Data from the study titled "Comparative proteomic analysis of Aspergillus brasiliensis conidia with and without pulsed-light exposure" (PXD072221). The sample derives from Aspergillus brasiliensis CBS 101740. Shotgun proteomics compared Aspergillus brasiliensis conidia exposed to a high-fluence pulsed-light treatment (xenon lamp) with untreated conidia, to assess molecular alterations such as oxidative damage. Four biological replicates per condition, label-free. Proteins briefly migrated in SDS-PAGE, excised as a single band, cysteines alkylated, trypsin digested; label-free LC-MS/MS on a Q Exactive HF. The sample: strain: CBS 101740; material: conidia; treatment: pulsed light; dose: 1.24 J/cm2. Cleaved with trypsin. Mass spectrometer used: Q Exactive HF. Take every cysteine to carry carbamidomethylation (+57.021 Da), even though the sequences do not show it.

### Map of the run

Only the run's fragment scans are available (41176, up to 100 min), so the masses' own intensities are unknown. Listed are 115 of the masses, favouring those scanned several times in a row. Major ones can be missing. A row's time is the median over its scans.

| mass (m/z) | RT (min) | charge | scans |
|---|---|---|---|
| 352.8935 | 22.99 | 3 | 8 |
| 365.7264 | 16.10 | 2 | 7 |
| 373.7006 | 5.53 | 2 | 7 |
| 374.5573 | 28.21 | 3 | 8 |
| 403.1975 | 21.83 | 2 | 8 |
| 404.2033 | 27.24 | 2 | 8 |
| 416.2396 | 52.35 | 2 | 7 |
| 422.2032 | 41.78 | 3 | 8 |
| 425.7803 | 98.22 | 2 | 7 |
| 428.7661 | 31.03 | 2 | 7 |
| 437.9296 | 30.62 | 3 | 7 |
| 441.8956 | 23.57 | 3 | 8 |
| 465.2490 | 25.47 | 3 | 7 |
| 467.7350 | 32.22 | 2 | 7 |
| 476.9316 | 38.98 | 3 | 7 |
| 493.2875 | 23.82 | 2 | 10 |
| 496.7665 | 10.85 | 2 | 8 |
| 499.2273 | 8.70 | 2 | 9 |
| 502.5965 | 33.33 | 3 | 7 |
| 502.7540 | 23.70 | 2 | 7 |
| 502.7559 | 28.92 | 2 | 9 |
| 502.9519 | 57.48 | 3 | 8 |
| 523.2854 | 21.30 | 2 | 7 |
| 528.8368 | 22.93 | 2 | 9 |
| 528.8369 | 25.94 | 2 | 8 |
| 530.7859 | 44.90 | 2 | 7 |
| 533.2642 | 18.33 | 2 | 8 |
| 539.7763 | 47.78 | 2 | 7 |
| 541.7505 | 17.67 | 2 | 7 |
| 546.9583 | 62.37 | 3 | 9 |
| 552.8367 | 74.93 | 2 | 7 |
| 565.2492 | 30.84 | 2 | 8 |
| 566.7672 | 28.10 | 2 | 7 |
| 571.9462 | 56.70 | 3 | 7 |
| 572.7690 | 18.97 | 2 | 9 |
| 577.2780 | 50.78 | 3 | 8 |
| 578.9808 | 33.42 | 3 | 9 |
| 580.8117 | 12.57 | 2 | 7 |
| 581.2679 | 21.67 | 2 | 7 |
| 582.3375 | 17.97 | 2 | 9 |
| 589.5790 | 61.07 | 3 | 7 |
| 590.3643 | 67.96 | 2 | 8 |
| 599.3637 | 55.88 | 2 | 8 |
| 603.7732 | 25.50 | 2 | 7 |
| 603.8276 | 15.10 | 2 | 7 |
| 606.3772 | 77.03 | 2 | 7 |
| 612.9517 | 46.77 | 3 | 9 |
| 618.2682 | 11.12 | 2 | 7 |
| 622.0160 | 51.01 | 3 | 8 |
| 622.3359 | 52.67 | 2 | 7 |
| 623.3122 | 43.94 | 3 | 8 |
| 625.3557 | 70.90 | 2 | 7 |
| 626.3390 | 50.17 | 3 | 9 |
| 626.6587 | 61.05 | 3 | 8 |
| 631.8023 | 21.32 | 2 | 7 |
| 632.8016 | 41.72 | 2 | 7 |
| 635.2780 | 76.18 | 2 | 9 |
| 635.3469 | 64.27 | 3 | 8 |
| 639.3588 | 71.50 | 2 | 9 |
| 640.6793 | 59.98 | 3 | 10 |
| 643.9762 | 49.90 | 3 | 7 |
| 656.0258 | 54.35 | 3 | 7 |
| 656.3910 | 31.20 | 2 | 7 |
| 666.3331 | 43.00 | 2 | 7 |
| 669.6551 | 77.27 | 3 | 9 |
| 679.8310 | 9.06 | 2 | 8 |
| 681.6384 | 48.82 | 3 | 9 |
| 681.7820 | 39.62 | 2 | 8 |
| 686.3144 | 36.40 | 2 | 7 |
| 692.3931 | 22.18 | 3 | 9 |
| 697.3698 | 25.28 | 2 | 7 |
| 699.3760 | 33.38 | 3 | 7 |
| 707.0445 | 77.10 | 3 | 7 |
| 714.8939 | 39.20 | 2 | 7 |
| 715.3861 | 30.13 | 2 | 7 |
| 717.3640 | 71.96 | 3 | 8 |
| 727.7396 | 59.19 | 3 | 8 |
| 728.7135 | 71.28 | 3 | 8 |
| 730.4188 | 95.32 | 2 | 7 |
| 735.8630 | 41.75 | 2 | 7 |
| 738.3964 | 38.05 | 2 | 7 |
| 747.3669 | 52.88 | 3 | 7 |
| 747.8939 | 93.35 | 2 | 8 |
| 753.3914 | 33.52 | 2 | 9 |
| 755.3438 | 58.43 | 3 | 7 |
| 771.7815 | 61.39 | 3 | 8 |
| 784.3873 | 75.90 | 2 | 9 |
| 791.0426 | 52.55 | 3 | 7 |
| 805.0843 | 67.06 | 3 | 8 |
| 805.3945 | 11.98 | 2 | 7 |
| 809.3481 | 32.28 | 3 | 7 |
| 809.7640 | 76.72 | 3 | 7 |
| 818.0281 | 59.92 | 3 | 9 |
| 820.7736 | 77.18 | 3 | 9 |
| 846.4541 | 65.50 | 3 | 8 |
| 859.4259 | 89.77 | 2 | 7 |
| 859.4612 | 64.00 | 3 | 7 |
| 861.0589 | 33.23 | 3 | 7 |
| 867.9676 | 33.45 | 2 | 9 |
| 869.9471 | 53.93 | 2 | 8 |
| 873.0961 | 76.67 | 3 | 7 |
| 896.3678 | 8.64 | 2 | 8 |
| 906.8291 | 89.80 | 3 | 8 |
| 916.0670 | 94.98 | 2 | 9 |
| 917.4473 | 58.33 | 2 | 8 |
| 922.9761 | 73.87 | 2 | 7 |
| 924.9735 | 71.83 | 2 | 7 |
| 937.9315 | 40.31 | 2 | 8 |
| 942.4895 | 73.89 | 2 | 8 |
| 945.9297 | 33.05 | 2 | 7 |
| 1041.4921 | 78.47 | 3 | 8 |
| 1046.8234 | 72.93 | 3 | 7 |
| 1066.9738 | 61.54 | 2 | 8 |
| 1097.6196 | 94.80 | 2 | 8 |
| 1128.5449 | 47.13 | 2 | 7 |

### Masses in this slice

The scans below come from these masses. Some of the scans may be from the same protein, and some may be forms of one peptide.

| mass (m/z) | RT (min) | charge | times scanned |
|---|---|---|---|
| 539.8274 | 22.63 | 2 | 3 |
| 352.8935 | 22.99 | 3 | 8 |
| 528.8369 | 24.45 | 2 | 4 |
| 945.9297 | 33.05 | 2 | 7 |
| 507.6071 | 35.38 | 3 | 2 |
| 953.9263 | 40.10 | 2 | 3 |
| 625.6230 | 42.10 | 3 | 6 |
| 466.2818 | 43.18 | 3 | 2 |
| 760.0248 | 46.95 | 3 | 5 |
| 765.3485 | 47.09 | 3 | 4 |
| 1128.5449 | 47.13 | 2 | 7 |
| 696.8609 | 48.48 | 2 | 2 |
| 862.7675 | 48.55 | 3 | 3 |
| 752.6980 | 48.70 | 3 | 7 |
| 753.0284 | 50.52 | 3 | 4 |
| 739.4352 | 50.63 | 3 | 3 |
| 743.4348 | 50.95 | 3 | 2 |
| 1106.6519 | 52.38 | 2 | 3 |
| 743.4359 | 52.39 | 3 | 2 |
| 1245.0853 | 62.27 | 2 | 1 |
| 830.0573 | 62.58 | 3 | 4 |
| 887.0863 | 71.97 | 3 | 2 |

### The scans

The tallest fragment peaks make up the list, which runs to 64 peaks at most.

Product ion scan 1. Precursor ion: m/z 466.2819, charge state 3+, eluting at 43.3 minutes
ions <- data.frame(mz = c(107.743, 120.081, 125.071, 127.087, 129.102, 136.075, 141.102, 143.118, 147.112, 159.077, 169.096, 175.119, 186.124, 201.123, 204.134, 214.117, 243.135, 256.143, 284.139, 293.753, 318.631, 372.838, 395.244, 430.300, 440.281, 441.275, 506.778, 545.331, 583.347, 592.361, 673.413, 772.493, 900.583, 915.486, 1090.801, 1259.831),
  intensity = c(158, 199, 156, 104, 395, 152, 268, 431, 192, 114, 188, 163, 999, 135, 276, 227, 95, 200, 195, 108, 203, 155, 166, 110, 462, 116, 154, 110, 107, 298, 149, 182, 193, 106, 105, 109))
What each peak is: 147.112 (y1 +K), 204.134 (y2 +G), 430.300 (y4 +LL), 545.331 (y5 +D), 673.413 (y6 +K), 772.493 (y7 +V), 900.583 (y8 +K), 592.361 (y10 2+ +PW), 395.244 (y10 3+), 214.117 (b2 +NV), 129.102 (y1-H2O), 186.124 (a2)
Peptide: NVPWKVKDLLGK
Confidence in the match: 99%
Not ruled out: none close
From: Phosphatidylserine decarboxylase (ASPBRDRAFT_49221, A0A1L9U396)

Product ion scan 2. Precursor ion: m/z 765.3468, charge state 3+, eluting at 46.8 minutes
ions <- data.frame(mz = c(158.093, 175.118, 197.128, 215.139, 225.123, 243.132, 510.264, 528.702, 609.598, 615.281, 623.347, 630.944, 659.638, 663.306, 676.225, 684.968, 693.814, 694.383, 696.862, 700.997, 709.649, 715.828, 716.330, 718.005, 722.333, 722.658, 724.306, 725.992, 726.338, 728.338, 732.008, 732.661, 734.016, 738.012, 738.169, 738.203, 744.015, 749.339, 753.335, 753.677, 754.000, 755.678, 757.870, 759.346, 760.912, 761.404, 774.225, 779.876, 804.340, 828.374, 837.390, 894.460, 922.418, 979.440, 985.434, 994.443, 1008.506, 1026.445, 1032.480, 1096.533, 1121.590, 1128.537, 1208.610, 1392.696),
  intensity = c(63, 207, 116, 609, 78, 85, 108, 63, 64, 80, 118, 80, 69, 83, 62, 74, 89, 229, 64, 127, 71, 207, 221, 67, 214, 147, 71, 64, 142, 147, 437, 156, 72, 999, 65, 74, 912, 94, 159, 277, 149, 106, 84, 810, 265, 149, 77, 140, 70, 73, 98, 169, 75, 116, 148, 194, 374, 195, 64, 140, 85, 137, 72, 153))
What each peak is: 175.118 (y1 +R), 510.264 (y4 +TSF), 623.347 (y5 +I), 694.383 (y6 +A), 894.460 (y8 +EA), 1008.506 (y9 +N), 1121.590 (y10 +I), 1208.610 (y11 +S), 1392.696 (y13 +PS), 696.862 (y13 2+), 760.912 (y14 2+ +K), 837.390 (y15 2+ +D[+37.9469]), 1026.445 (y19 2+), 722.333 (y20 3+ +I), 243.132 (b2 +EI), 774.225 (b7), 158.093 (y1-NH3), 994.443 (y19-CH4SO 2+), 225.123 (b2-H2O), 215.139 (a2), 744.015 (prec-CH4SO 3+), 759.346 (prec-H2O 3+)
Peptide: EIGSSM[+15.9949]DKPSSINEAAITSFR with a calcium ion in place of two protons (+37.947 Da) (unlocalised)
Confidence in the match: 90%
Not ruled out: none close
From: Phosphatidylserine decarboxylase (ASPBRDRAFT_49221, A0A1L9U396)

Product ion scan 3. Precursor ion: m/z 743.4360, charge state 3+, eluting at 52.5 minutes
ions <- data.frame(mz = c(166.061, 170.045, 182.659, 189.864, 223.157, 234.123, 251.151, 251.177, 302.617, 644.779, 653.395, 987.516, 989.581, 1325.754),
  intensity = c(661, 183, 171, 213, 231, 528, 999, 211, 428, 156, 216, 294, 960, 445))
What each peak is: 987.516 (y8), 1325.754 (y11 +PLK), 989.581 (y17 2+), 251.151 (b2 +IH), 223.157 (a2), 653.395 (PLSINK internal)
Peptide: IHPLSINKPLKPLSDW[+15.9949]VVR
Confidence in the match: 35%
Not ruled out: none close
From: Phosphatidylserine decarboxylase (ASPBRDRAFT_49221, A0A1L9U396), if the peptide is right

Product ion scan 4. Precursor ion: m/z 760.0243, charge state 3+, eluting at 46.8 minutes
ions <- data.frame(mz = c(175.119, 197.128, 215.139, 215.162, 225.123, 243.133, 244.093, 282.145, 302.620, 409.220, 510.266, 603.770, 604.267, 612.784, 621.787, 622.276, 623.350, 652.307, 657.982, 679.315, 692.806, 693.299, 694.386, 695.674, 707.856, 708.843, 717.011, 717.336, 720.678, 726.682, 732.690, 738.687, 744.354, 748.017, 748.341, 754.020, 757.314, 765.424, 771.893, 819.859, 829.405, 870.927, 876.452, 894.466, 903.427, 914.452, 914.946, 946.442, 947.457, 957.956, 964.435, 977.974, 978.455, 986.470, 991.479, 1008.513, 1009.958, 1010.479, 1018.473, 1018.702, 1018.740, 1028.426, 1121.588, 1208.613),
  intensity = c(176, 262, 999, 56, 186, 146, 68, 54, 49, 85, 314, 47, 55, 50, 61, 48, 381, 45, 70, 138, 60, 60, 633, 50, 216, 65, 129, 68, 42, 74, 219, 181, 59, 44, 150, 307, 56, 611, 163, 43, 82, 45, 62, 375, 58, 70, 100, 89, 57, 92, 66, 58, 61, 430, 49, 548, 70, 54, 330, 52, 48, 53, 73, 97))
What each peak is: no assignments
Peptide: no reliable match

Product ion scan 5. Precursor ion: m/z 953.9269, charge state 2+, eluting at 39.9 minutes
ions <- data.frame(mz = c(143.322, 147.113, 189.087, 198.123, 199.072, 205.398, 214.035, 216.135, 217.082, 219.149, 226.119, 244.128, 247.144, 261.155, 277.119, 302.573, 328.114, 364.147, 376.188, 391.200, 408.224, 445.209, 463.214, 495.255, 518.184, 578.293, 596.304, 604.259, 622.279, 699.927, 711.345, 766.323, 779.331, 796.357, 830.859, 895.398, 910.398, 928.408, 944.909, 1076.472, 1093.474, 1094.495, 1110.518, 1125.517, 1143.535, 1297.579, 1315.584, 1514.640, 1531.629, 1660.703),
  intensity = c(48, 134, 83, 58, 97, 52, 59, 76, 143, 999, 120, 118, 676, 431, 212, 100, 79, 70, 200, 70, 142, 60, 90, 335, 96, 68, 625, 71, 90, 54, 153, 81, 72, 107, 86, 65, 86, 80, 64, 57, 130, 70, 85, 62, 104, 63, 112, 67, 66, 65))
What each peak is: 147.113 (y1 +K), 261.155 (y2 +N), 408.224 (y3 +F), 495.255 (y4 +S), 596.304 (y5 +T), 928.408 (y7 +NW[+31.9898]), 1143.535 (y9 +SK), 1315.584 (y11 +GD), 766.323 (y13 2+ +SE), 1660.703 (y14 +E), 830.859 (y14 2+), 247.144 (b2 +VF), 376.188 (b3 +E), 463.214 (b4 +S), 1093.474 (b10), 244.128 (y2-NH3), 391.200 (y3-NH3), 578.293 (y5-H2O), 796.357 (y6-H2O), 910.398 (y7-H2O), 1125.517 (y9-H2O), 1297.579 (y11-H2O), 1514.640 (y13-NH3), 895.398 (y15-H2O 2+), 445.209 (b4-H2O), 219.149 (a2), 944.909 (prec-H2O 2+), 189.087 (TS internal), 198.123 (SK-H2O internal), 199.072 (ES-H2O internal), 216.135 (SK internal), 217.082 (ES internal), 277.119 (FE internal), 364.147 (FES internal)
Peptide: VFESEGDSKNW[+31.9898]TSFNK
Confidence in the match: 90%
Not ruled out: none close
From: Phosphatidylserine decarboxylase (ASPBRDRAFT_49221, A0A1L9U396)

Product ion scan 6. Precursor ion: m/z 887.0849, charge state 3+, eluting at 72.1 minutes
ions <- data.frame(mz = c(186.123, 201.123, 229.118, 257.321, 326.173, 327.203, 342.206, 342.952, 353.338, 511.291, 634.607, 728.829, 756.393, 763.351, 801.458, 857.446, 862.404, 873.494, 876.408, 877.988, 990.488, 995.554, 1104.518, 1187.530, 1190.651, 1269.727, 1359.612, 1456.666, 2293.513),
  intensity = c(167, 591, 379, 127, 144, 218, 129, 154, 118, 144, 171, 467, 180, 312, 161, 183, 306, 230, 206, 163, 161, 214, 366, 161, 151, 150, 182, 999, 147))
What each peak is: no assignments
Peptide: unassigned

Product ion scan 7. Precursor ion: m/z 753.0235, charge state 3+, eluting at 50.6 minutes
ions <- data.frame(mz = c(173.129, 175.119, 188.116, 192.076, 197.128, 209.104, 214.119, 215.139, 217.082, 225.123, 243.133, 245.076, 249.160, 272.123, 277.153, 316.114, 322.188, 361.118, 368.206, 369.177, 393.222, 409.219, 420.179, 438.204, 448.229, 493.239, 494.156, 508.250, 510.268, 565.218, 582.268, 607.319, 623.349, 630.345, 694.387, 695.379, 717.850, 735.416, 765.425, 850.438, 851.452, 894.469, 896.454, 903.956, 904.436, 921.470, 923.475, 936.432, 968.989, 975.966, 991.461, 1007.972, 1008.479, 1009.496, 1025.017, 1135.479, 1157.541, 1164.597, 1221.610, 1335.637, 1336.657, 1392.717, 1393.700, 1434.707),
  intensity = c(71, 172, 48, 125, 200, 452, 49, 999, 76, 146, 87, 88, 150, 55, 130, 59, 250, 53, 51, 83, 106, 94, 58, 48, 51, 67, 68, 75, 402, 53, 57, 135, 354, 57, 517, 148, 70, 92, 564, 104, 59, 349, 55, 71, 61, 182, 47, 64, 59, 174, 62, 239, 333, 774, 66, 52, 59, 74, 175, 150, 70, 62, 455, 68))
Against scan 2, the neutral mass is about 36.97 Da lighter. Shared peaks include that scan's b2, y1, y4, y5, y6 and y8. Moved by the same mass, divided by the ion's charge: that scan's y19 2+ to 1007.972.
What each peak is: 175.119 (y1 +R), 322.188 (y2 +F), 409.219 (y3 +S), 510.268 (y4 +T), 623.349 (y5 +I), 694.387 (y6 +A), 765.425 (y7 +A), 894.469 (y8 +E), 1009.496 (y9 +N[+0.9840]), 1393.700 (y13), 1007.972 (y19 2+), 243.133 (b2 +EI), 493.239 (y4-NH3), 225.123 (b2-H2O), 369.177 (b4-H2O), 215.139 (a2), 217.082 (N[+0.9840]E-CO internal), 245.076 (N[+0.9840]E internal), 272.123 (PSS internal), 316.114 (N[+0.9840]EA internal), 1008.479 (y19 2+ iso1)
Peptide: EIGSSM[+15.9949]DKPSSIN[+0.9840]EAAITSFR
Confidence in the match: 99%
Not ruled out: none close
From: Phosphatidylserine decarboxylase (ASPBRDRAFT_49221, A0A1L9U396)

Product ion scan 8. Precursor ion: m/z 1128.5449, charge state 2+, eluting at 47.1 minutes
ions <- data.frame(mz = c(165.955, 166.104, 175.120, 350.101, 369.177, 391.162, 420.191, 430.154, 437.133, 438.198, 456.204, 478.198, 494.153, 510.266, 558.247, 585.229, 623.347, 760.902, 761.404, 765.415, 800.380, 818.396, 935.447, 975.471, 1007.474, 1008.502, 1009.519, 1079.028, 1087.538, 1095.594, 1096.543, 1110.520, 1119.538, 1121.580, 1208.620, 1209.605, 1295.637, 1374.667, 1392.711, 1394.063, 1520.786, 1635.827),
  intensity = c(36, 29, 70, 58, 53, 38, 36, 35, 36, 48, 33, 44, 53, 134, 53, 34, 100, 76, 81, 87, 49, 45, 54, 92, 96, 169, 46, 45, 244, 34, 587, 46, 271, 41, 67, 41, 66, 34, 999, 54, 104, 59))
Compared with scan 7, this peptide measures about 0.97 Da lighter. The peaks in common include that scan's y1, y4, y5 and y7. Moved by the same mass, divided by the ion's charge: scan 7's y9 to 1008.502, y13 to 1392.711, y19 2+ to 1007.474.
What each peak is: 175.120 (y1 +R), 510.266 (y4 +TSF), 623.347 (y5 +I), 765.415 (y7 +AA), 1008.502 (y9 +NE), 1121.580 (y10 +I), 1208.620 (y11 +S), 1295.637 (y12 +S), 1392.711 (y13 +P), 1520.786 (y14 +K), 760.902 (y14 2+), 1635.827 (y15 +D), 935.447 (y17 2+ +SM[+15.9949]), 1007.474 (y19 2+ +GS), 1374.667 (y13-H2O), 975.471 (y19-CH4SO 2+), 369.177 (b4-H2O), 456.204 (b5-H2O), 1096.543 (prec-CH4SO 2+), 1119.538 (prec-H2O 2+), 350.101 (SM[+15.9949]D internal), 391.162 (M[+15.9949]DK internal), 437.133 (SSM[+15.9949]D internal), 761.404 (y14 2+ iso1)
Peptide: EIGSSM[+15.9949]DKPSSINEAAITSFR
Confidence in the match: 99%
Not ruled out: none close
From: Phosphatidylserine decarboxylase (ASPBRDRAFT_49221, A0A1L9U396)

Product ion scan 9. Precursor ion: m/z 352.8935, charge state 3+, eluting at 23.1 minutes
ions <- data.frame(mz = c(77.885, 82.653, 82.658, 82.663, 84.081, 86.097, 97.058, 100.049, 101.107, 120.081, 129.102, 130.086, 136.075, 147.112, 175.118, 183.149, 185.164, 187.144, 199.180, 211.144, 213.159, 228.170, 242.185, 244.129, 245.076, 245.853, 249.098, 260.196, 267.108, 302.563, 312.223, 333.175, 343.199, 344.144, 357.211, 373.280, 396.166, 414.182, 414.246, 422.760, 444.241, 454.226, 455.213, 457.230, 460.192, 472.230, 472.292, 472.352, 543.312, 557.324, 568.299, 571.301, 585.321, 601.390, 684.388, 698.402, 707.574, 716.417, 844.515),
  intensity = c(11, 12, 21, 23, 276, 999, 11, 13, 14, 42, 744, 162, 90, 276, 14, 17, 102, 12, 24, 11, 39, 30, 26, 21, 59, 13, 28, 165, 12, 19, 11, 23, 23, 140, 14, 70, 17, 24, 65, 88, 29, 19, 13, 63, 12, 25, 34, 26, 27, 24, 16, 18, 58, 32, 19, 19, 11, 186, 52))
What each peak is: 147.112 (y1 +K), 260.196 (y2 +L), 373.280 (y3 +I), 187.144 (y3 2+), 472.352 (y4 +V), 601.390 (y5 +E), 716.417 (y6 +D), 844.515 (y7 +K), 422.760 (y7 2+), 472.292 (y8 2+ +V), 213.159 (b2 +IV), 585.321 (b5 +KDE), 684.388 (b6 +V), 129.102 (y1-H2O), 130.086 (y1-NH3), 242.185 (y2-H2O), 698.402 (y6-H2O), 414.246 (y7-NH3 2+), 568.299 (b5-NH3), 185.164 (a2), 557.324 (a5), 228.170 (VK internal), 244.129 (KD internal), 245.076 (DE internal), 343.199 (VKD internal), 344.144 (DEV internal), 457.230 (DEVI internal), 84.081 (imm K-NH3), 86.097 (imm L/I), 101.107 (imm K)
Peptide: IVKDEVILK
Confidence in the match: 99%
Not ruled out: none close
From: Phosphatidylserine decarboxylase (ASPBRDRAFT_49221, A0A1L9U396)

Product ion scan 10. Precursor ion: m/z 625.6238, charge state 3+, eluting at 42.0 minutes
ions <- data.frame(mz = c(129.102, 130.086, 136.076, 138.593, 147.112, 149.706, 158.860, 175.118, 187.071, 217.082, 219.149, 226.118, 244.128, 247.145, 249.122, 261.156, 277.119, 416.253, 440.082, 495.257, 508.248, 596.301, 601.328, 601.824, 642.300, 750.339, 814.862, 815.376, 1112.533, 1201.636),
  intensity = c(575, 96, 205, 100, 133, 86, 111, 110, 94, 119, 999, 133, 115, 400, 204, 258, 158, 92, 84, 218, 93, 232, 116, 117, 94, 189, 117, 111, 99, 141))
Compared with scan 5, the neutral mass is about 31.99 Da lighter. Recurring here: that scan's b2, y1, y2, y4 and y5. Moved by the same mass, divided by the ion's charge: that scan's y13 2+ to 750.339, y14 2+ to 814.862.
What each peak is: 147.112 (y1 +K), 261.156 (y2 +N), 495.257 (y4 +SF), 596.301 (y5 +T), 642.300 (y11 2+), 750.339 (y13 2+ +SE), 814.862 (y14 2+ +E), 247.145 (b2 +VF), 129.102 (y1-H2O), 130.086 (y1-NH3), 244.128 (y2-NH3), 219.149 (a2), 187.071 (EG internal), 217.082 (ES internal), 249.122 (FE-CO internal), 277.119 (FE internal)
Peptide: VFESEGDSKNWTSFNK
Confidence in the match: 90%
Not ruled out: none close
From: Phosphatidylserine decarboxylase (ASPBRDRAFT_49221, A0A1L9U396)

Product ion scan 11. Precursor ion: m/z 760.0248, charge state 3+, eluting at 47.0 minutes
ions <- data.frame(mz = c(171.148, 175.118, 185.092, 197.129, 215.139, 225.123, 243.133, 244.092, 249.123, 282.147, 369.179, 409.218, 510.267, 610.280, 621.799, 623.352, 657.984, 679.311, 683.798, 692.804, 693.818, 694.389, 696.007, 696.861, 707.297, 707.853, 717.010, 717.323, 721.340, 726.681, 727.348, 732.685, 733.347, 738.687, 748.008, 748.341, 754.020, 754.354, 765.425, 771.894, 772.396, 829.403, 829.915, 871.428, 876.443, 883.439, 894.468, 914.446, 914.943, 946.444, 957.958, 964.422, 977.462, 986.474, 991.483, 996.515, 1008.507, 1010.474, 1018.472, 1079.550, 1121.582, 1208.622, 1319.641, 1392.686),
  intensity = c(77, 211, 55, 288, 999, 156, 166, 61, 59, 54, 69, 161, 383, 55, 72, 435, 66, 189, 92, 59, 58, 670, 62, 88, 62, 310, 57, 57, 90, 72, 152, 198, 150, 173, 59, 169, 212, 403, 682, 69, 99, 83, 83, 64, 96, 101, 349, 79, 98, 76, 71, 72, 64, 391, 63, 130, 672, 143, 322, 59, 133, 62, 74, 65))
Against scan 8, this peptide measures about 21.98 Da heavier. The peaks in common include that scan's y1, y4, y5, y7, y9, y10 and y11. Shifted by that mass, divided by the ion's charge: scan 8's y17 2+ to 946.444, y19 2+ to 1018.472.
What each peak is: 175.118 (y1 +R), 409.218 (y3 +SF), 510.267 (y4 +T), 623.352 (y5 +I), 694.389 (y6 +A), 765.425 (y7 +A), 894.468 (y8 +E), 1008.507 (y9 +N), 1121.582 (y10 +I), 1208.622 (y11 +S), 696.861 (y13 2+ +PS), 829.403 (y15 2+ +D[+21.9819]K), 946.444 (y17 2+ +SM[+15.9949]), 1018.472 (y19 2+ +GS), 717.010 (y20 3+ +I), 243.133 (b2 +EI), 692.804 (b13 2+), 991.483 (y9-NH3), 914.446 (y17-CH4SO 2+), 986.474 (y19-CH4SO 2+), 225.123 (b2-H2O), 282.147 (b3-H2O), 369.179 (b4-H2O), 683.798 (b13-H2O 2+), 215.139 (a2), 738.687 (prec-CH4SO 3+), 754.020 (prec-H2O 3+), 754.354 (prec-NH3 3+), 185.092 (PS internal), 244.092 (NE internal), 914.943 (y17-CH4SO 2+ iso1)
Peptide: EIGSSM[+15.9949]DKPSSINEAAITSFR, carrying a sodium ion in place of a proton (+21.982 Da) at an undetermined site
Confidence in the match: 90%
Not ruled out: none close
From: Phosphatidylserine decarboxylase (ASPBRDRAFT_49221, A0A1L9U396)

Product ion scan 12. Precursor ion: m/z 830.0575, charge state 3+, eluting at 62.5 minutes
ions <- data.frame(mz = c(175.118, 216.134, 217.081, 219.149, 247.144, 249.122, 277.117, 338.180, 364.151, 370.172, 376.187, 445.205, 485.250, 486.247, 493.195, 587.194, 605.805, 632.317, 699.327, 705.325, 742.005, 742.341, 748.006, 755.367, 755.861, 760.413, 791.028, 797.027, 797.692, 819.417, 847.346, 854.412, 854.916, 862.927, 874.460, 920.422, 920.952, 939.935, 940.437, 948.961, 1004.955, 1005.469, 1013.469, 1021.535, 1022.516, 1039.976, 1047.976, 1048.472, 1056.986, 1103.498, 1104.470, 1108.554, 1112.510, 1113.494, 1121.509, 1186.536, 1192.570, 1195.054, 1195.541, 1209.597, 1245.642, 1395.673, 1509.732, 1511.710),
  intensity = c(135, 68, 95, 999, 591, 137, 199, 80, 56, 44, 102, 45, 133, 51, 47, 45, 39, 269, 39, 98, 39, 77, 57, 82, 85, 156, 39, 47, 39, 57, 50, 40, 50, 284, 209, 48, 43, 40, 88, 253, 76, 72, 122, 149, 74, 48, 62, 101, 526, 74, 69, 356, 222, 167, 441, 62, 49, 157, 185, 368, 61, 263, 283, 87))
Relative to scan 10, the neutral mass is about 613.30 Da heavier. Shared peaks include that scan's b2. Moved by the same mass, divided by the ion's charge: scan 10's y1 to 760.413 (y5 here), y2 to 874.460 (y6 here), y4 to 1108.554 (y8 here), y5 to 1209.597 (y9 here), y11 2+ to 948.961 (y15 2+ here).
What each peak is: 175.118 (y1 +R), 338.180 (y2 +Y), 485.250 (y3 +F), 632.317 (y4 +F), 760.413 (y5 +K), 874.460 (y6 +N), 1021.535 (y7 +F), 1108.554 (y8 +S), 1209.597 (y9 +T), 1395.673 (y10 +W), 1509.732 (y11 +N), 755.367 (y11 2+), 819.417 (y12 2+ +K), 862.927 (y13 2+ +S), 948.961 (y15 2+ +GD), 1013.469 (y16 2+ +E), 1056.986 (y17 2+ +S), 1121.509 (y18 2+ +E), 748.006 (y18 3+), 1195.054 (y19 2+ +F), 797.027 (y19 3+), 247.144 (b2 +VF), 376.187 (b3 +E), 1192.570 (y9-NH3), 854.412 (y13-NH3 2+), 939.935 (y15-H2O 2+), 940.437 (y15-NH3 2+), 1004.955 (y16-NH3 2+), 1047.976 (y17-H2O 2+), 1048.472 (y17-NH3 2+), 1112.510 (y18-H2O 2+), 1186.536 (y19-NH3 2+), 445.205 (b4-H2O), 920.422 (b16-NH3 2+), 219.149 (a2), 216.134 (SK internal), 217.081 (ES internal), 249.122 (FE-CO internal), 277.117 (FE internal), 364.151 (FES internal), 493.195 (FESE internal), 854.916 (y13-NH3 2+ iso1)
Peptide: VFESEGDSKNWTSFNKFFYR
Confidence in the match: 99%
Not ruled out: none close
From: Phosphatidylserine decarboxylase (ASPBRDRAFT_49221, A0A1L9U396)

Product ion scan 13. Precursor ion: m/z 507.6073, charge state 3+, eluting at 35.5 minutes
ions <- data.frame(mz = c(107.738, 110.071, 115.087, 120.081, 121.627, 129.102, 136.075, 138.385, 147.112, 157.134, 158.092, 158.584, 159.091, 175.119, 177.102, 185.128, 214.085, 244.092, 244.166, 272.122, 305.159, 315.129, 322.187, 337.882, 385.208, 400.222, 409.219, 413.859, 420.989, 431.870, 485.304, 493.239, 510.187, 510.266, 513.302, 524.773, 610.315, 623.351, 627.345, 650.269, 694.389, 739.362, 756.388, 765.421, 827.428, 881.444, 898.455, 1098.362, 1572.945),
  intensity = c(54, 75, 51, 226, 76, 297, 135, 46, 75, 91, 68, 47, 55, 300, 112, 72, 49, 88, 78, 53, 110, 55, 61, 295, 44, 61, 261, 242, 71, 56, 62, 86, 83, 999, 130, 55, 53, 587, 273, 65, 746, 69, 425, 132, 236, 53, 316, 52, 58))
Compared with scan 8, the neutral mass is about 735.28 Da lighter. Shared peaks include that scan's y1, y4, y5 and y7.
What each peak is: 175.119 (y1 +R), 322.187 (y2 +F), 409.219 (y3 +S), 510.266 (y4 +T), 623.351 (y5 +I), 694.389 (y6 +A), 765.421 (y7 +A), 400.222 (b4), 513.302 (b5 +I), 627.345 (b6 +N), 756.388 (b7 +E), 827.428 (b8 +A), 898.455 (b9 +A), 158.092 (y1-NH3), 305.159 (y2-NH3), 493.239 (y4-NH3), 610.315 (b6-NH3), 739.362 (b7-NH3), 485.304 (a5), 157.134 (AI-CO internal), 185.128 (AI internal), 244.092 (NE internal), 272.122 (PSS internal), 315.129 (NEA internal), 385.208 (PSSI internal), 120.081 (imm F)
Peptide: KPSSINEAAITSFR
Confidence in the match: 99%
Not ruled out: none close
From: Phosphatidylserine decarboxylase (ASPBRDRAFT_49221, A0A1L9U396)

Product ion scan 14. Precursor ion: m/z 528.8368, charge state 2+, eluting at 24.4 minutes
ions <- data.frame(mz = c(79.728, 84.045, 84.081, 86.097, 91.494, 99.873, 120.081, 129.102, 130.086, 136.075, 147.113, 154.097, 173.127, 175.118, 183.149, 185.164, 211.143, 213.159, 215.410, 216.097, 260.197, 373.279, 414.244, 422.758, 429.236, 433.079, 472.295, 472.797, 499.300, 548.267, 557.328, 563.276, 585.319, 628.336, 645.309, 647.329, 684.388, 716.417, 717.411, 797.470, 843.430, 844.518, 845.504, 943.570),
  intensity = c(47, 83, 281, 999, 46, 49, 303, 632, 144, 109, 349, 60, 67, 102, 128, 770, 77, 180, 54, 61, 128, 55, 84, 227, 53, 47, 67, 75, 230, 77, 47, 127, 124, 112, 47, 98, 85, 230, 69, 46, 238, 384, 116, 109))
The same neutral mass as scan 9, at another charge. Shared peaks include that scan's b6, y1, y2, y3, y6, y7, y7 2+ and y8 2+.
What each peak is: 147.113 (y1 +K), 260.197 (y2 +L), 373.279 (y3 +I), 716.417 (y6 +DEV), 844.518 (y7 +K), 422.758 (y7 2+), 943.570 (y8 +V), 472.295 (y8 2+), 213.159 (b2 +IV), 585.319 (b5 +KDE), 684.388 (b6 +V), 797.470 (b7 +I), 129.102 (y1-H2O), 130.086 (y1-NH3), 414.244 (y7-NH3 2+), 185.164 (a2), 557.328 (a5), 84.045 (imm E-H2O), 84.081 (imm K-NH3), 86.097 (imm L/I), 472.797 (y8 2+ iso1)
Peptide: IVKDEVILK
Confidence in the match: 99%
Not ruled out: none close
From: Phosphatidylserine decarboxylase (ASPBRDRAFT_49221, A0A1L9U396)

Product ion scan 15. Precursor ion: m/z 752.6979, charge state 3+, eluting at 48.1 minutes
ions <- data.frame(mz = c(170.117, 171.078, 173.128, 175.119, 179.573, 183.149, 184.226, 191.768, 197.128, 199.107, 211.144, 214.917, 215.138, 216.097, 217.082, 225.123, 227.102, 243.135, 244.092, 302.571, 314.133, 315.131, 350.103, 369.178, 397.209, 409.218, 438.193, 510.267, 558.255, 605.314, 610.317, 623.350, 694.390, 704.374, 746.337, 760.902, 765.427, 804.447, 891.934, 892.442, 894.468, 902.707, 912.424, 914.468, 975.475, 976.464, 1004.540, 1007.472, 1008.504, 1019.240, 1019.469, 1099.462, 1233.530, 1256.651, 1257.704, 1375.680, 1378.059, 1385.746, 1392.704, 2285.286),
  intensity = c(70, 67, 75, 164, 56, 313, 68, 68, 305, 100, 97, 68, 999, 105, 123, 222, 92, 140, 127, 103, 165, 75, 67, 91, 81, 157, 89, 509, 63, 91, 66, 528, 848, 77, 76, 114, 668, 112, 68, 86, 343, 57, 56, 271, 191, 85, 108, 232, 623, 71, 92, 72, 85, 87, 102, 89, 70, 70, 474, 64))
Same neutral mass as scan 8, in a different charge state. The peaks in common include that scan's y1, y4, y5, y7, y9, y13, y14 2+ and y19 2+.
What each peak is: 175.119 (y1 +R), 409.218 (y3 +SF), 510.267 (y4 +T), 623.350 (y5 +I), 694.390 (y6 +A), 765.427 (y7 +A), 894.468 (y8 +E), 1008.504 (y9 +N), 1392.704 (y13), 760.902 (y14 2+ +K), 891.934 (y16 2+ +M[+15.9949]D), 1007.472 (y19 2+ +GSS), 243.135 (b2 +EI), 746.337 (b14 2+), 1375.680 (y13-NH3), 975.475 (y19-CH4SO 2+), 225.123 (b2-H2O), 369.178 (b4-H2O), 215.138 (a2), 216.097 (NE-CO internal), 244.092 (NE internal), 315.131 (NEA internal), 350.103 (SM[+15.9949]D internal), 892.442 (y16 2+ iso1)
Peptide: EIGSSM[+15.9949]DKPSSINEAAITSFR
Confidence in the match: 99%
Not ruled out: none close
From: Phosphatidylserine decarboxylase (ASPBRDRAFT_49221, A0A1L9U396)

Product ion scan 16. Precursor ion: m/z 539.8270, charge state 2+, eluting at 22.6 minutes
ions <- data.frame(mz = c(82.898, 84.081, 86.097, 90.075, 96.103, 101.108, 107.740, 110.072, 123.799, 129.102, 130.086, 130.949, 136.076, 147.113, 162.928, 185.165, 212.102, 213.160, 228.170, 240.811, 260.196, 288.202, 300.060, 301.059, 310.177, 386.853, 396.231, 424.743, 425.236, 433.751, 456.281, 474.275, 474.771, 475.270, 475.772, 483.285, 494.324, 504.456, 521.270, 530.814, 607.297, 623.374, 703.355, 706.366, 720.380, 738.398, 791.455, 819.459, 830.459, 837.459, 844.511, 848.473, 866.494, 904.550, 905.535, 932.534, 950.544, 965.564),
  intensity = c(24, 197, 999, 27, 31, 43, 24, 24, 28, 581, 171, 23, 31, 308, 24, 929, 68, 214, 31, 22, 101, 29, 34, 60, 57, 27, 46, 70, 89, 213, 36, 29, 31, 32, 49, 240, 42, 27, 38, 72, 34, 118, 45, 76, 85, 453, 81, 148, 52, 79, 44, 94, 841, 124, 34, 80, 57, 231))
Against scan 14, this peptide measures about 21.98 Da heavier. The peaks in common include that scan's b2, y1 and y2. Moved by the same mass, divided by the ion's charge: scan 14's b6 to 706.366, b7 to 819.459, y6 to 738.398, y7 to 866.494, y7 2+ to 433.751.
What each peak is: 147.113 (y1 +K), 260.196 (y2 +L), 623.374 (y5 +E[+21.9819]VI), 738.398 (y6 +D), 866.494 (y7 +K), 433.751 (y7 2+), 965.564 (y8 +V), 483.285 (y8 2+), 213.160 (b2 +IV), 456.281 (b4 +KD), 706.366 (b6 +E[+21.9819]V), 819.459 (b7 +I), 932.534 (b8 +L), 129.102 (y1-H2O), 130.086 (y1-NH3), 424.743 (y7-H2O 2+), 425.236 (y7-NH3 2+), 474.275 (y8-H2O 2+), 474.771 (y8-NH3 2+), 185.165 (a2), 904.550 (a8), 228.170 (VK internal), 84.081 (imm K-NH3), 86.097 (imm L/I), 101.108 (imm K), 475.270 (y8-NH3 2+ iso1)
Peptide: IVKDEVILK with a sodium ion in place of a proton (+21.982 Da); the site is not settled
Confidence in the match: 90%
Not ruled out: none close
From: Phosphatidylserine decarboxylase (ASPBRDRAFT_49221, A0A1L9U396)

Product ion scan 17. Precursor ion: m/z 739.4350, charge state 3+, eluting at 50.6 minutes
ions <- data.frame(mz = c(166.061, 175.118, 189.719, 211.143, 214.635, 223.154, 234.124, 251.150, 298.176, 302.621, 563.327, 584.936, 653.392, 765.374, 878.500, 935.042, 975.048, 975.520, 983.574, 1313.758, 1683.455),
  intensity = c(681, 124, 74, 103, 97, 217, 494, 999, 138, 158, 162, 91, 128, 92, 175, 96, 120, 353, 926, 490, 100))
What each peak is: 175.118 (y1 +R), 563.327 (y4 +W[+3.9949]VV), 765.374 (y6 +SD), 975.520 (y8 +PL), 1313.758 (y11 +PLK), 878.500 (y15 2+), 935.042 (y16 2+ +L), 983.574 (y17 2+ +P), 251.150 (b2 +IH), 975.048 (y17-NH3 2+), 223.154 (a2), 211.143 (PL internal), 298.176 (PLS internal), 653.392 (PLSINK internal)
Peptide: IHPLSINKPLKPLSDW[+3.9949]VVR
Confidence in the match: 40%
Not ruled out: none close
From: Phosphatidylserine decarboxylase (ASPBRDRAFT_49221, A0A1L9U396), if the peptide is right

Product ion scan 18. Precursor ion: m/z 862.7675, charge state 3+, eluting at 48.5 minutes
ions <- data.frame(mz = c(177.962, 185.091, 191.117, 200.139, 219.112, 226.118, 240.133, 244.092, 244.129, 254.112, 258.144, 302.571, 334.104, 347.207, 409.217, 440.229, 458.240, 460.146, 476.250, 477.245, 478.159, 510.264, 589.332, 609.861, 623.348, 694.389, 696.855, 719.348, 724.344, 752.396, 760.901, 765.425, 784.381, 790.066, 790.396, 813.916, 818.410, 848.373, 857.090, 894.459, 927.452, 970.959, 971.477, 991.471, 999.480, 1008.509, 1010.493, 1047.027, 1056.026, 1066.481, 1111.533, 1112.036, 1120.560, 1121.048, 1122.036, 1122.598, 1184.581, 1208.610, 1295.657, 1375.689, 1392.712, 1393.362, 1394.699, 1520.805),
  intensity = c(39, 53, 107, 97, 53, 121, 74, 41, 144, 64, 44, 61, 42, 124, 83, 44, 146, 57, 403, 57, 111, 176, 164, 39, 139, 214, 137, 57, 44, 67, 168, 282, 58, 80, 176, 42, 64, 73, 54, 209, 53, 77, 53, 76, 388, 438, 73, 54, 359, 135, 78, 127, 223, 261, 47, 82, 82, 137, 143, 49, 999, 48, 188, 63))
Compared with scan 13, this peptide measures about 1065.48 Da heavier. Recurring here: scan 13's y3, y4, y5, y6 and y7.
What each peak is: 409.217 (y3 +SFR), 510.264 (y4 +T), 623.348 (y5 +I), 694.389 (y6 +A), 765.425 (y7 +A), 894.459 (y8 +E), 1008.509 (y9 +N), 1208.610 (y11 +SI), 1295.657 (y12 +S), 1392.712 (y13 +P), 696.855 (y13 2+), 1520.805 (y14 +K), 760.901 (y14 2+), 818.410 (y15 2+ +D), 927.452 (y17 2+ +SM), 970.959 (y18 2+ +S), 999.480 (y19 2+ +G), 1056.026 (y20 2+ +I), 1120.560 (y21 2+ +E), 1184.581 (y22 2+ +K), 790.066 (y22 3+), 219.112 (b2 +FA), 347.207 (b3 +K), 476.250 (b4 +E), 589.332 (b5 +I), 1066.481 (b10), 991.471 (y9-NH3), 1375.689 (y13-NH3), 752.396 (y14-NH3 2+), 1047.027 (y20-H2O 2+), 1111.533 (y21-H2O 2+), 1112.036 (y21-NH3 2+), 458.240 (b4-H2O), 724.344 (b14-H2O 2+), 191.117 (a2), 857.090 (prec-NH3 3+), 185.091 (PS internal), 200.139 (AK internal), 240.133 (KE-H2O internal), 244.092 (NE internal), 244.129 (DK internal), 258.144 (KE internal), 334.104 (SMD internal), 790.396 (y22 3+ iso1)
Peptide: FAKEIGSSMDKPSSINEAAITSFR
Confidence in the match: 99%
Not ruled out: none close
From: Phosphatidylserine decarboxylase (ASPBRDRAFT_49221, A0A1L9U396)

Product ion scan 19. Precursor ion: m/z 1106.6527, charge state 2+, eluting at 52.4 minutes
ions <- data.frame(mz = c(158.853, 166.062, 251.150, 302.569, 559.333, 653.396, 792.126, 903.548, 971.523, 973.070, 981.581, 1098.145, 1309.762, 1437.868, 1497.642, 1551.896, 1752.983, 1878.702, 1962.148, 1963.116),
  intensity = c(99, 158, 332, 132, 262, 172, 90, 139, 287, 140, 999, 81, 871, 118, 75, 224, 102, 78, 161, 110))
What each peak is: 559.333 (y4), 971.523 (y8), 1309.762 (y11 +PLK), 1437.868 (y12 +K), 1551.896 (y13 +N), 1962.148 (y17), 981.581 (y17 2+), 251.150 (b2 +IH), 973.070 (y17-NH3 2+), 1098.145 (prec-NH3 2+), 653.396 (PLSINK internal)
Peptide: IHPLSINKPLKPLSDWVVR
Confidence in the match: 90%
Not ruled out: none close
From: Phosphatidylserine decarboxylase (ASPBRDRAFT_49221, A0A1L9U396)

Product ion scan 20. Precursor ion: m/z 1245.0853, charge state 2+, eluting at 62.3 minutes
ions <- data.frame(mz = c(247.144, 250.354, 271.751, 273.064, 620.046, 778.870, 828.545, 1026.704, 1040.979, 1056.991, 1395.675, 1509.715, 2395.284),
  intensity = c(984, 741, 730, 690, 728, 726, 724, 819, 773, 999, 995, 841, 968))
What each peak is: 1395.675 (y10), 1509.715 (y11 +N), 1056.991 (y17 2+), 247.144 (b2 +VF)
Peptide: VFESEGDSKNWTSFNKFFYR with an M+1 precursor
Confidence in the match: 60%
Not ruled out: none close
From: Phosphatidylserine decarboxylase (ASPBRDRAFT_49221, A0A1L9U396), if the peptide is right

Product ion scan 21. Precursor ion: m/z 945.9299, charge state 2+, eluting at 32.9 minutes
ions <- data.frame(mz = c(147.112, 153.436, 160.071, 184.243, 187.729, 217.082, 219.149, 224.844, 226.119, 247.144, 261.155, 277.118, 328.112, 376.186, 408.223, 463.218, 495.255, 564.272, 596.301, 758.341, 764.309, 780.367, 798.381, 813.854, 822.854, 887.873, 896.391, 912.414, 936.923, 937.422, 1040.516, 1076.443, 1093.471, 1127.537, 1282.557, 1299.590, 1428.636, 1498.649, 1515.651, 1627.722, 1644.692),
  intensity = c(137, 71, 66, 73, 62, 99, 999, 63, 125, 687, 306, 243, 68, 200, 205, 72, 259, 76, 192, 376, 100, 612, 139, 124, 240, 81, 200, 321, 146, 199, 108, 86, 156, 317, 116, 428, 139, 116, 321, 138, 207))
Compared with scan 10, this peptide measures about 16.00 Da heavier. The peaks in common include that scan's b2, y1, y2, y4 and y5. Shifted by that mass, divided by the ion's charge: that scan's y13 2+ to 758.341, y14 2+ to 822.854.
What each peak is: 147.112 (y1 +K), 261.155 (y2 +N), 408.223 (y3 +F), 495.255 (y4 +S), 596.301 (y5 +T), 798.381 (y6 +W[+15.9949]), 912.414 (y7 +N), 1040.516 (y8 +K), 1127.537 (y9 +S), 564.272 (y9 2+), 1299.590 (y11 +GD), 1428.636 (y12 +E), 1515.651 (y13 +S), 758.341 (y13 2+), 1644.692 (y14 +E), 822.854 (y14 2+), 896.391 (y15 2+ +F), 247.144 (b2 +VF), 376.186 (b3 +E), 463.218 (b4 +S), 764.309 (b7 +EGD), 1093.471 (b10 +SKN), 780.367 (y6-H2O), 1282.557 (y11-NH3), 1498.649 (y13-NH3), 813.854 (y14-H2O 2+), 887.873 (y15-NH3 2+), 1076.443 (b10-NH3), 219.149 (a2), 936.923 (prec-H2O 2+), 937.422 (prec-NH3 2+), 217.082 (ES internal), 277.118 (FE internal)
Peptide: VFESEGDSKNW[+15.9949]TSFNK
Confidence in the match: 90%
Not ruled out: none close
From: Phosphatidylserine decarboxylase (ASPBRDRAFT_49221, A0A1L9U396)

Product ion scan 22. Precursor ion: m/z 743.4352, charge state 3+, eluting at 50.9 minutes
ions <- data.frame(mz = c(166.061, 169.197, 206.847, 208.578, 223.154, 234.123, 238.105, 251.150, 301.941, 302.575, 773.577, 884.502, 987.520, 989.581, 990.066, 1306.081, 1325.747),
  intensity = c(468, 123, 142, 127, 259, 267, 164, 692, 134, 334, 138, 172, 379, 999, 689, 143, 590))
What each peak is: 987.520 (y8), 1325.747 (y11 +PLK), 884.502 (y15 2+), 989.581 (y17 2+ +PL), 251.150 (b2 +IH), 223.154 (a2)
Peptide: IHPLSINKPLKPLSDW[+15.9949]VVR
Confidence in the match: 35%
Not ruled out: none close
From: Phosphatidylserine decarboxylase (ASPBRDRAFT_49221, A0A1L9U396), if the peptide is right

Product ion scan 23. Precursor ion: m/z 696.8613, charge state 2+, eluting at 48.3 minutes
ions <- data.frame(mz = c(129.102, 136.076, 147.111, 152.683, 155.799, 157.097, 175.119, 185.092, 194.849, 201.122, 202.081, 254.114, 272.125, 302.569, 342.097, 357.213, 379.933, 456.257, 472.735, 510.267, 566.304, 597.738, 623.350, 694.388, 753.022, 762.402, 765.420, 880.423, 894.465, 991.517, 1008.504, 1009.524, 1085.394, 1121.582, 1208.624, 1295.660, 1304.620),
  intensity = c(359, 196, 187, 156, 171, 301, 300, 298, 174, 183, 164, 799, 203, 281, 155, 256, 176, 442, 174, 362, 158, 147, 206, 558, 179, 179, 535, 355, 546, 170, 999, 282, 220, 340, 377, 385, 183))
Relative to scan 13, the neutral mass is about 128.09 Da lighter. Recurring here: that scan's y1, y4, y5, y6 and y7. Moved by the same mass: that scan's b4 to 272.125 (b3 here).
What each peak is: 175.119 (y1 +R), 510.267 (y4 +TSF), 623.350 (y5 +I), 694.388 (y6 +A), 765.420 (y7 +A), 894.465 (y8 +E), 1008.504 (y9 +N), 1121.582 (y10 +I), 1208.624 (y11 +S), 1295.660 (y12 +S), 185.092 (b2 +PS), 272.125 (b3 +S), 254.114 (b3-H2O), 157.097 (a2), 201.122 (SI internal), 357.213 (AAIT internal)
Peptide: PSSINEAAITSFR
Confidence in the match: 99%
Not ruled out: none close
From: Phosphatidylserine decarboxylase (ASPBRDRAFT_49221, A0A1L9U396)

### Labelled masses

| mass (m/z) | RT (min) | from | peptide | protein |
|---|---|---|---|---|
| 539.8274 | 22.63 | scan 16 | IVKDEVILK plus a sodium ion in place of a proton (+21.982 Da), site not determined | Phosphatidylserine decarboxylase (A0A1L9U396) |
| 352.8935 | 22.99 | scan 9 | IVKDEVILK | Phosphatidylserine decarboxylase (A0A1L9U396) |
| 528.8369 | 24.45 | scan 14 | IVKDEVILK | Phosphatidylserine decarboxylase (A0A1L9U396) |
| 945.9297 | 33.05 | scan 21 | VFESEGDSKNW[+15.9949]TSFNK | Phosphatidylserine decarboxylase (A0A1L9U396) |
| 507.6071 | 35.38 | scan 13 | KPSSINEAAITSFR | Phosphatidylserine decarboxylase (A0A1L9U396) |
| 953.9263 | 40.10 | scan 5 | VFESEGDSKNW[+31.9898]TSFNK | Phosphatidylserine decarboxylase (A0A1L9U396) |
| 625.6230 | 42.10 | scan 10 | VFESEGDSKNWTSFNK | Phosphatidylserine decarboxylase (A0A1L9U396) |
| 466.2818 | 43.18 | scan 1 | NVPWKVKDLLGK | Phosphatidylserine decarboxylase (A0A1L9U396) |
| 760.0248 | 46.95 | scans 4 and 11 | EIGSSM[+15.9949]DKPSSINEAAITSFR with a sodium ion in place of a proton (+21.982 Da) (unlocalised) | Phosphatidylserine decarboxylase (A0A1L9U396) |
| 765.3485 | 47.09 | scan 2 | EIGSSM[+15.9949]DKPSSINEAAITSFR and a calcium ion in place of two protons (+37.947 Da), position not fixed by the fragments | Phosphatidylserine decarboxylase (A0A1L9U396) |
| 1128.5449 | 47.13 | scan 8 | EIGSSM[+15.9949]DKPSSINEAAITSFR | Phosphatidylserine decarboxylase (A0A1L9U396) |
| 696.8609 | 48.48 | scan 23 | PSSINEAAITSFR | Phosphatidylserine decarboxylase (A0A1L9U396) |
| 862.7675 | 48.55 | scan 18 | FAKEIGSSMDKPSSINEAAITSFR | Phosphatidylserine decarboxylase (A0A1L9U396) |
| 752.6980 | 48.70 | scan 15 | EIGSSM[+15.9949]DKPSSINEAAITSFR | Phosphatidylserine decarboxylase (A0A1L9U396) |
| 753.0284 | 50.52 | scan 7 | EIGSSM[+15.9949]DKPSSIN[+0.9840]EAAITSFR | Phosphatidylserine decarboxylase (A0A1L9U396) |
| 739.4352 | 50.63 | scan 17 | IHPLSINKPLKPLSDW[+3.9949]VVR (only a guess) | Phosphatidylserine decarboxylase (A0A1L9U396), if the peptide is right |
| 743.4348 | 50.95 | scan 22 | IHPLSINKPLKPLSDW[+15.9949]VVR (only a guess) | Phosphatidylserine decarboxylase (A0A1L9U396), if the peptide is right |
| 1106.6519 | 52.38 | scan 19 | IHPLSINKPLKPLSDWVVR | Phosphatidylserine decarboxylase (A0A1L9U396) |
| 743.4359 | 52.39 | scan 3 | IHPLSINKPLKPLSDW[+15.9949]VVR (only a guess) | Phosphatidylserine decarboxylase (A0A1L9U396), if the peptide is right |
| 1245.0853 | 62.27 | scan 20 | VFESEGDSKNWTSFNKFFYR with an M+1 precursor (uncertain) | Phosphatidylserine decarboxylase (A0A1L9U396), if the peptide is right |
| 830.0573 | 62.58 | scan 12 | VFESEGDSKNWTSFNKFFYR | Phosphatidylserine decarboxylase (A0A1L9U396) |
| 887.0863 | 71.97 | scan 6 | not assigned | - |

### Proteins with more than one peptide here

- Scans 1, 2, 5, 7, 8, 9, 10, 11, 12, 13, 14, 15, 16, 18, 19, 21 and 23: 9 peptides of Phosphatidylserine decarboxylase (ASPBRDRAFT_49221, A0A1L9U396). These scans cover residues 93-135, 142-161 and 207-227 of its 437 residues. Scans 3, 17, 20 and 22 may belong here too.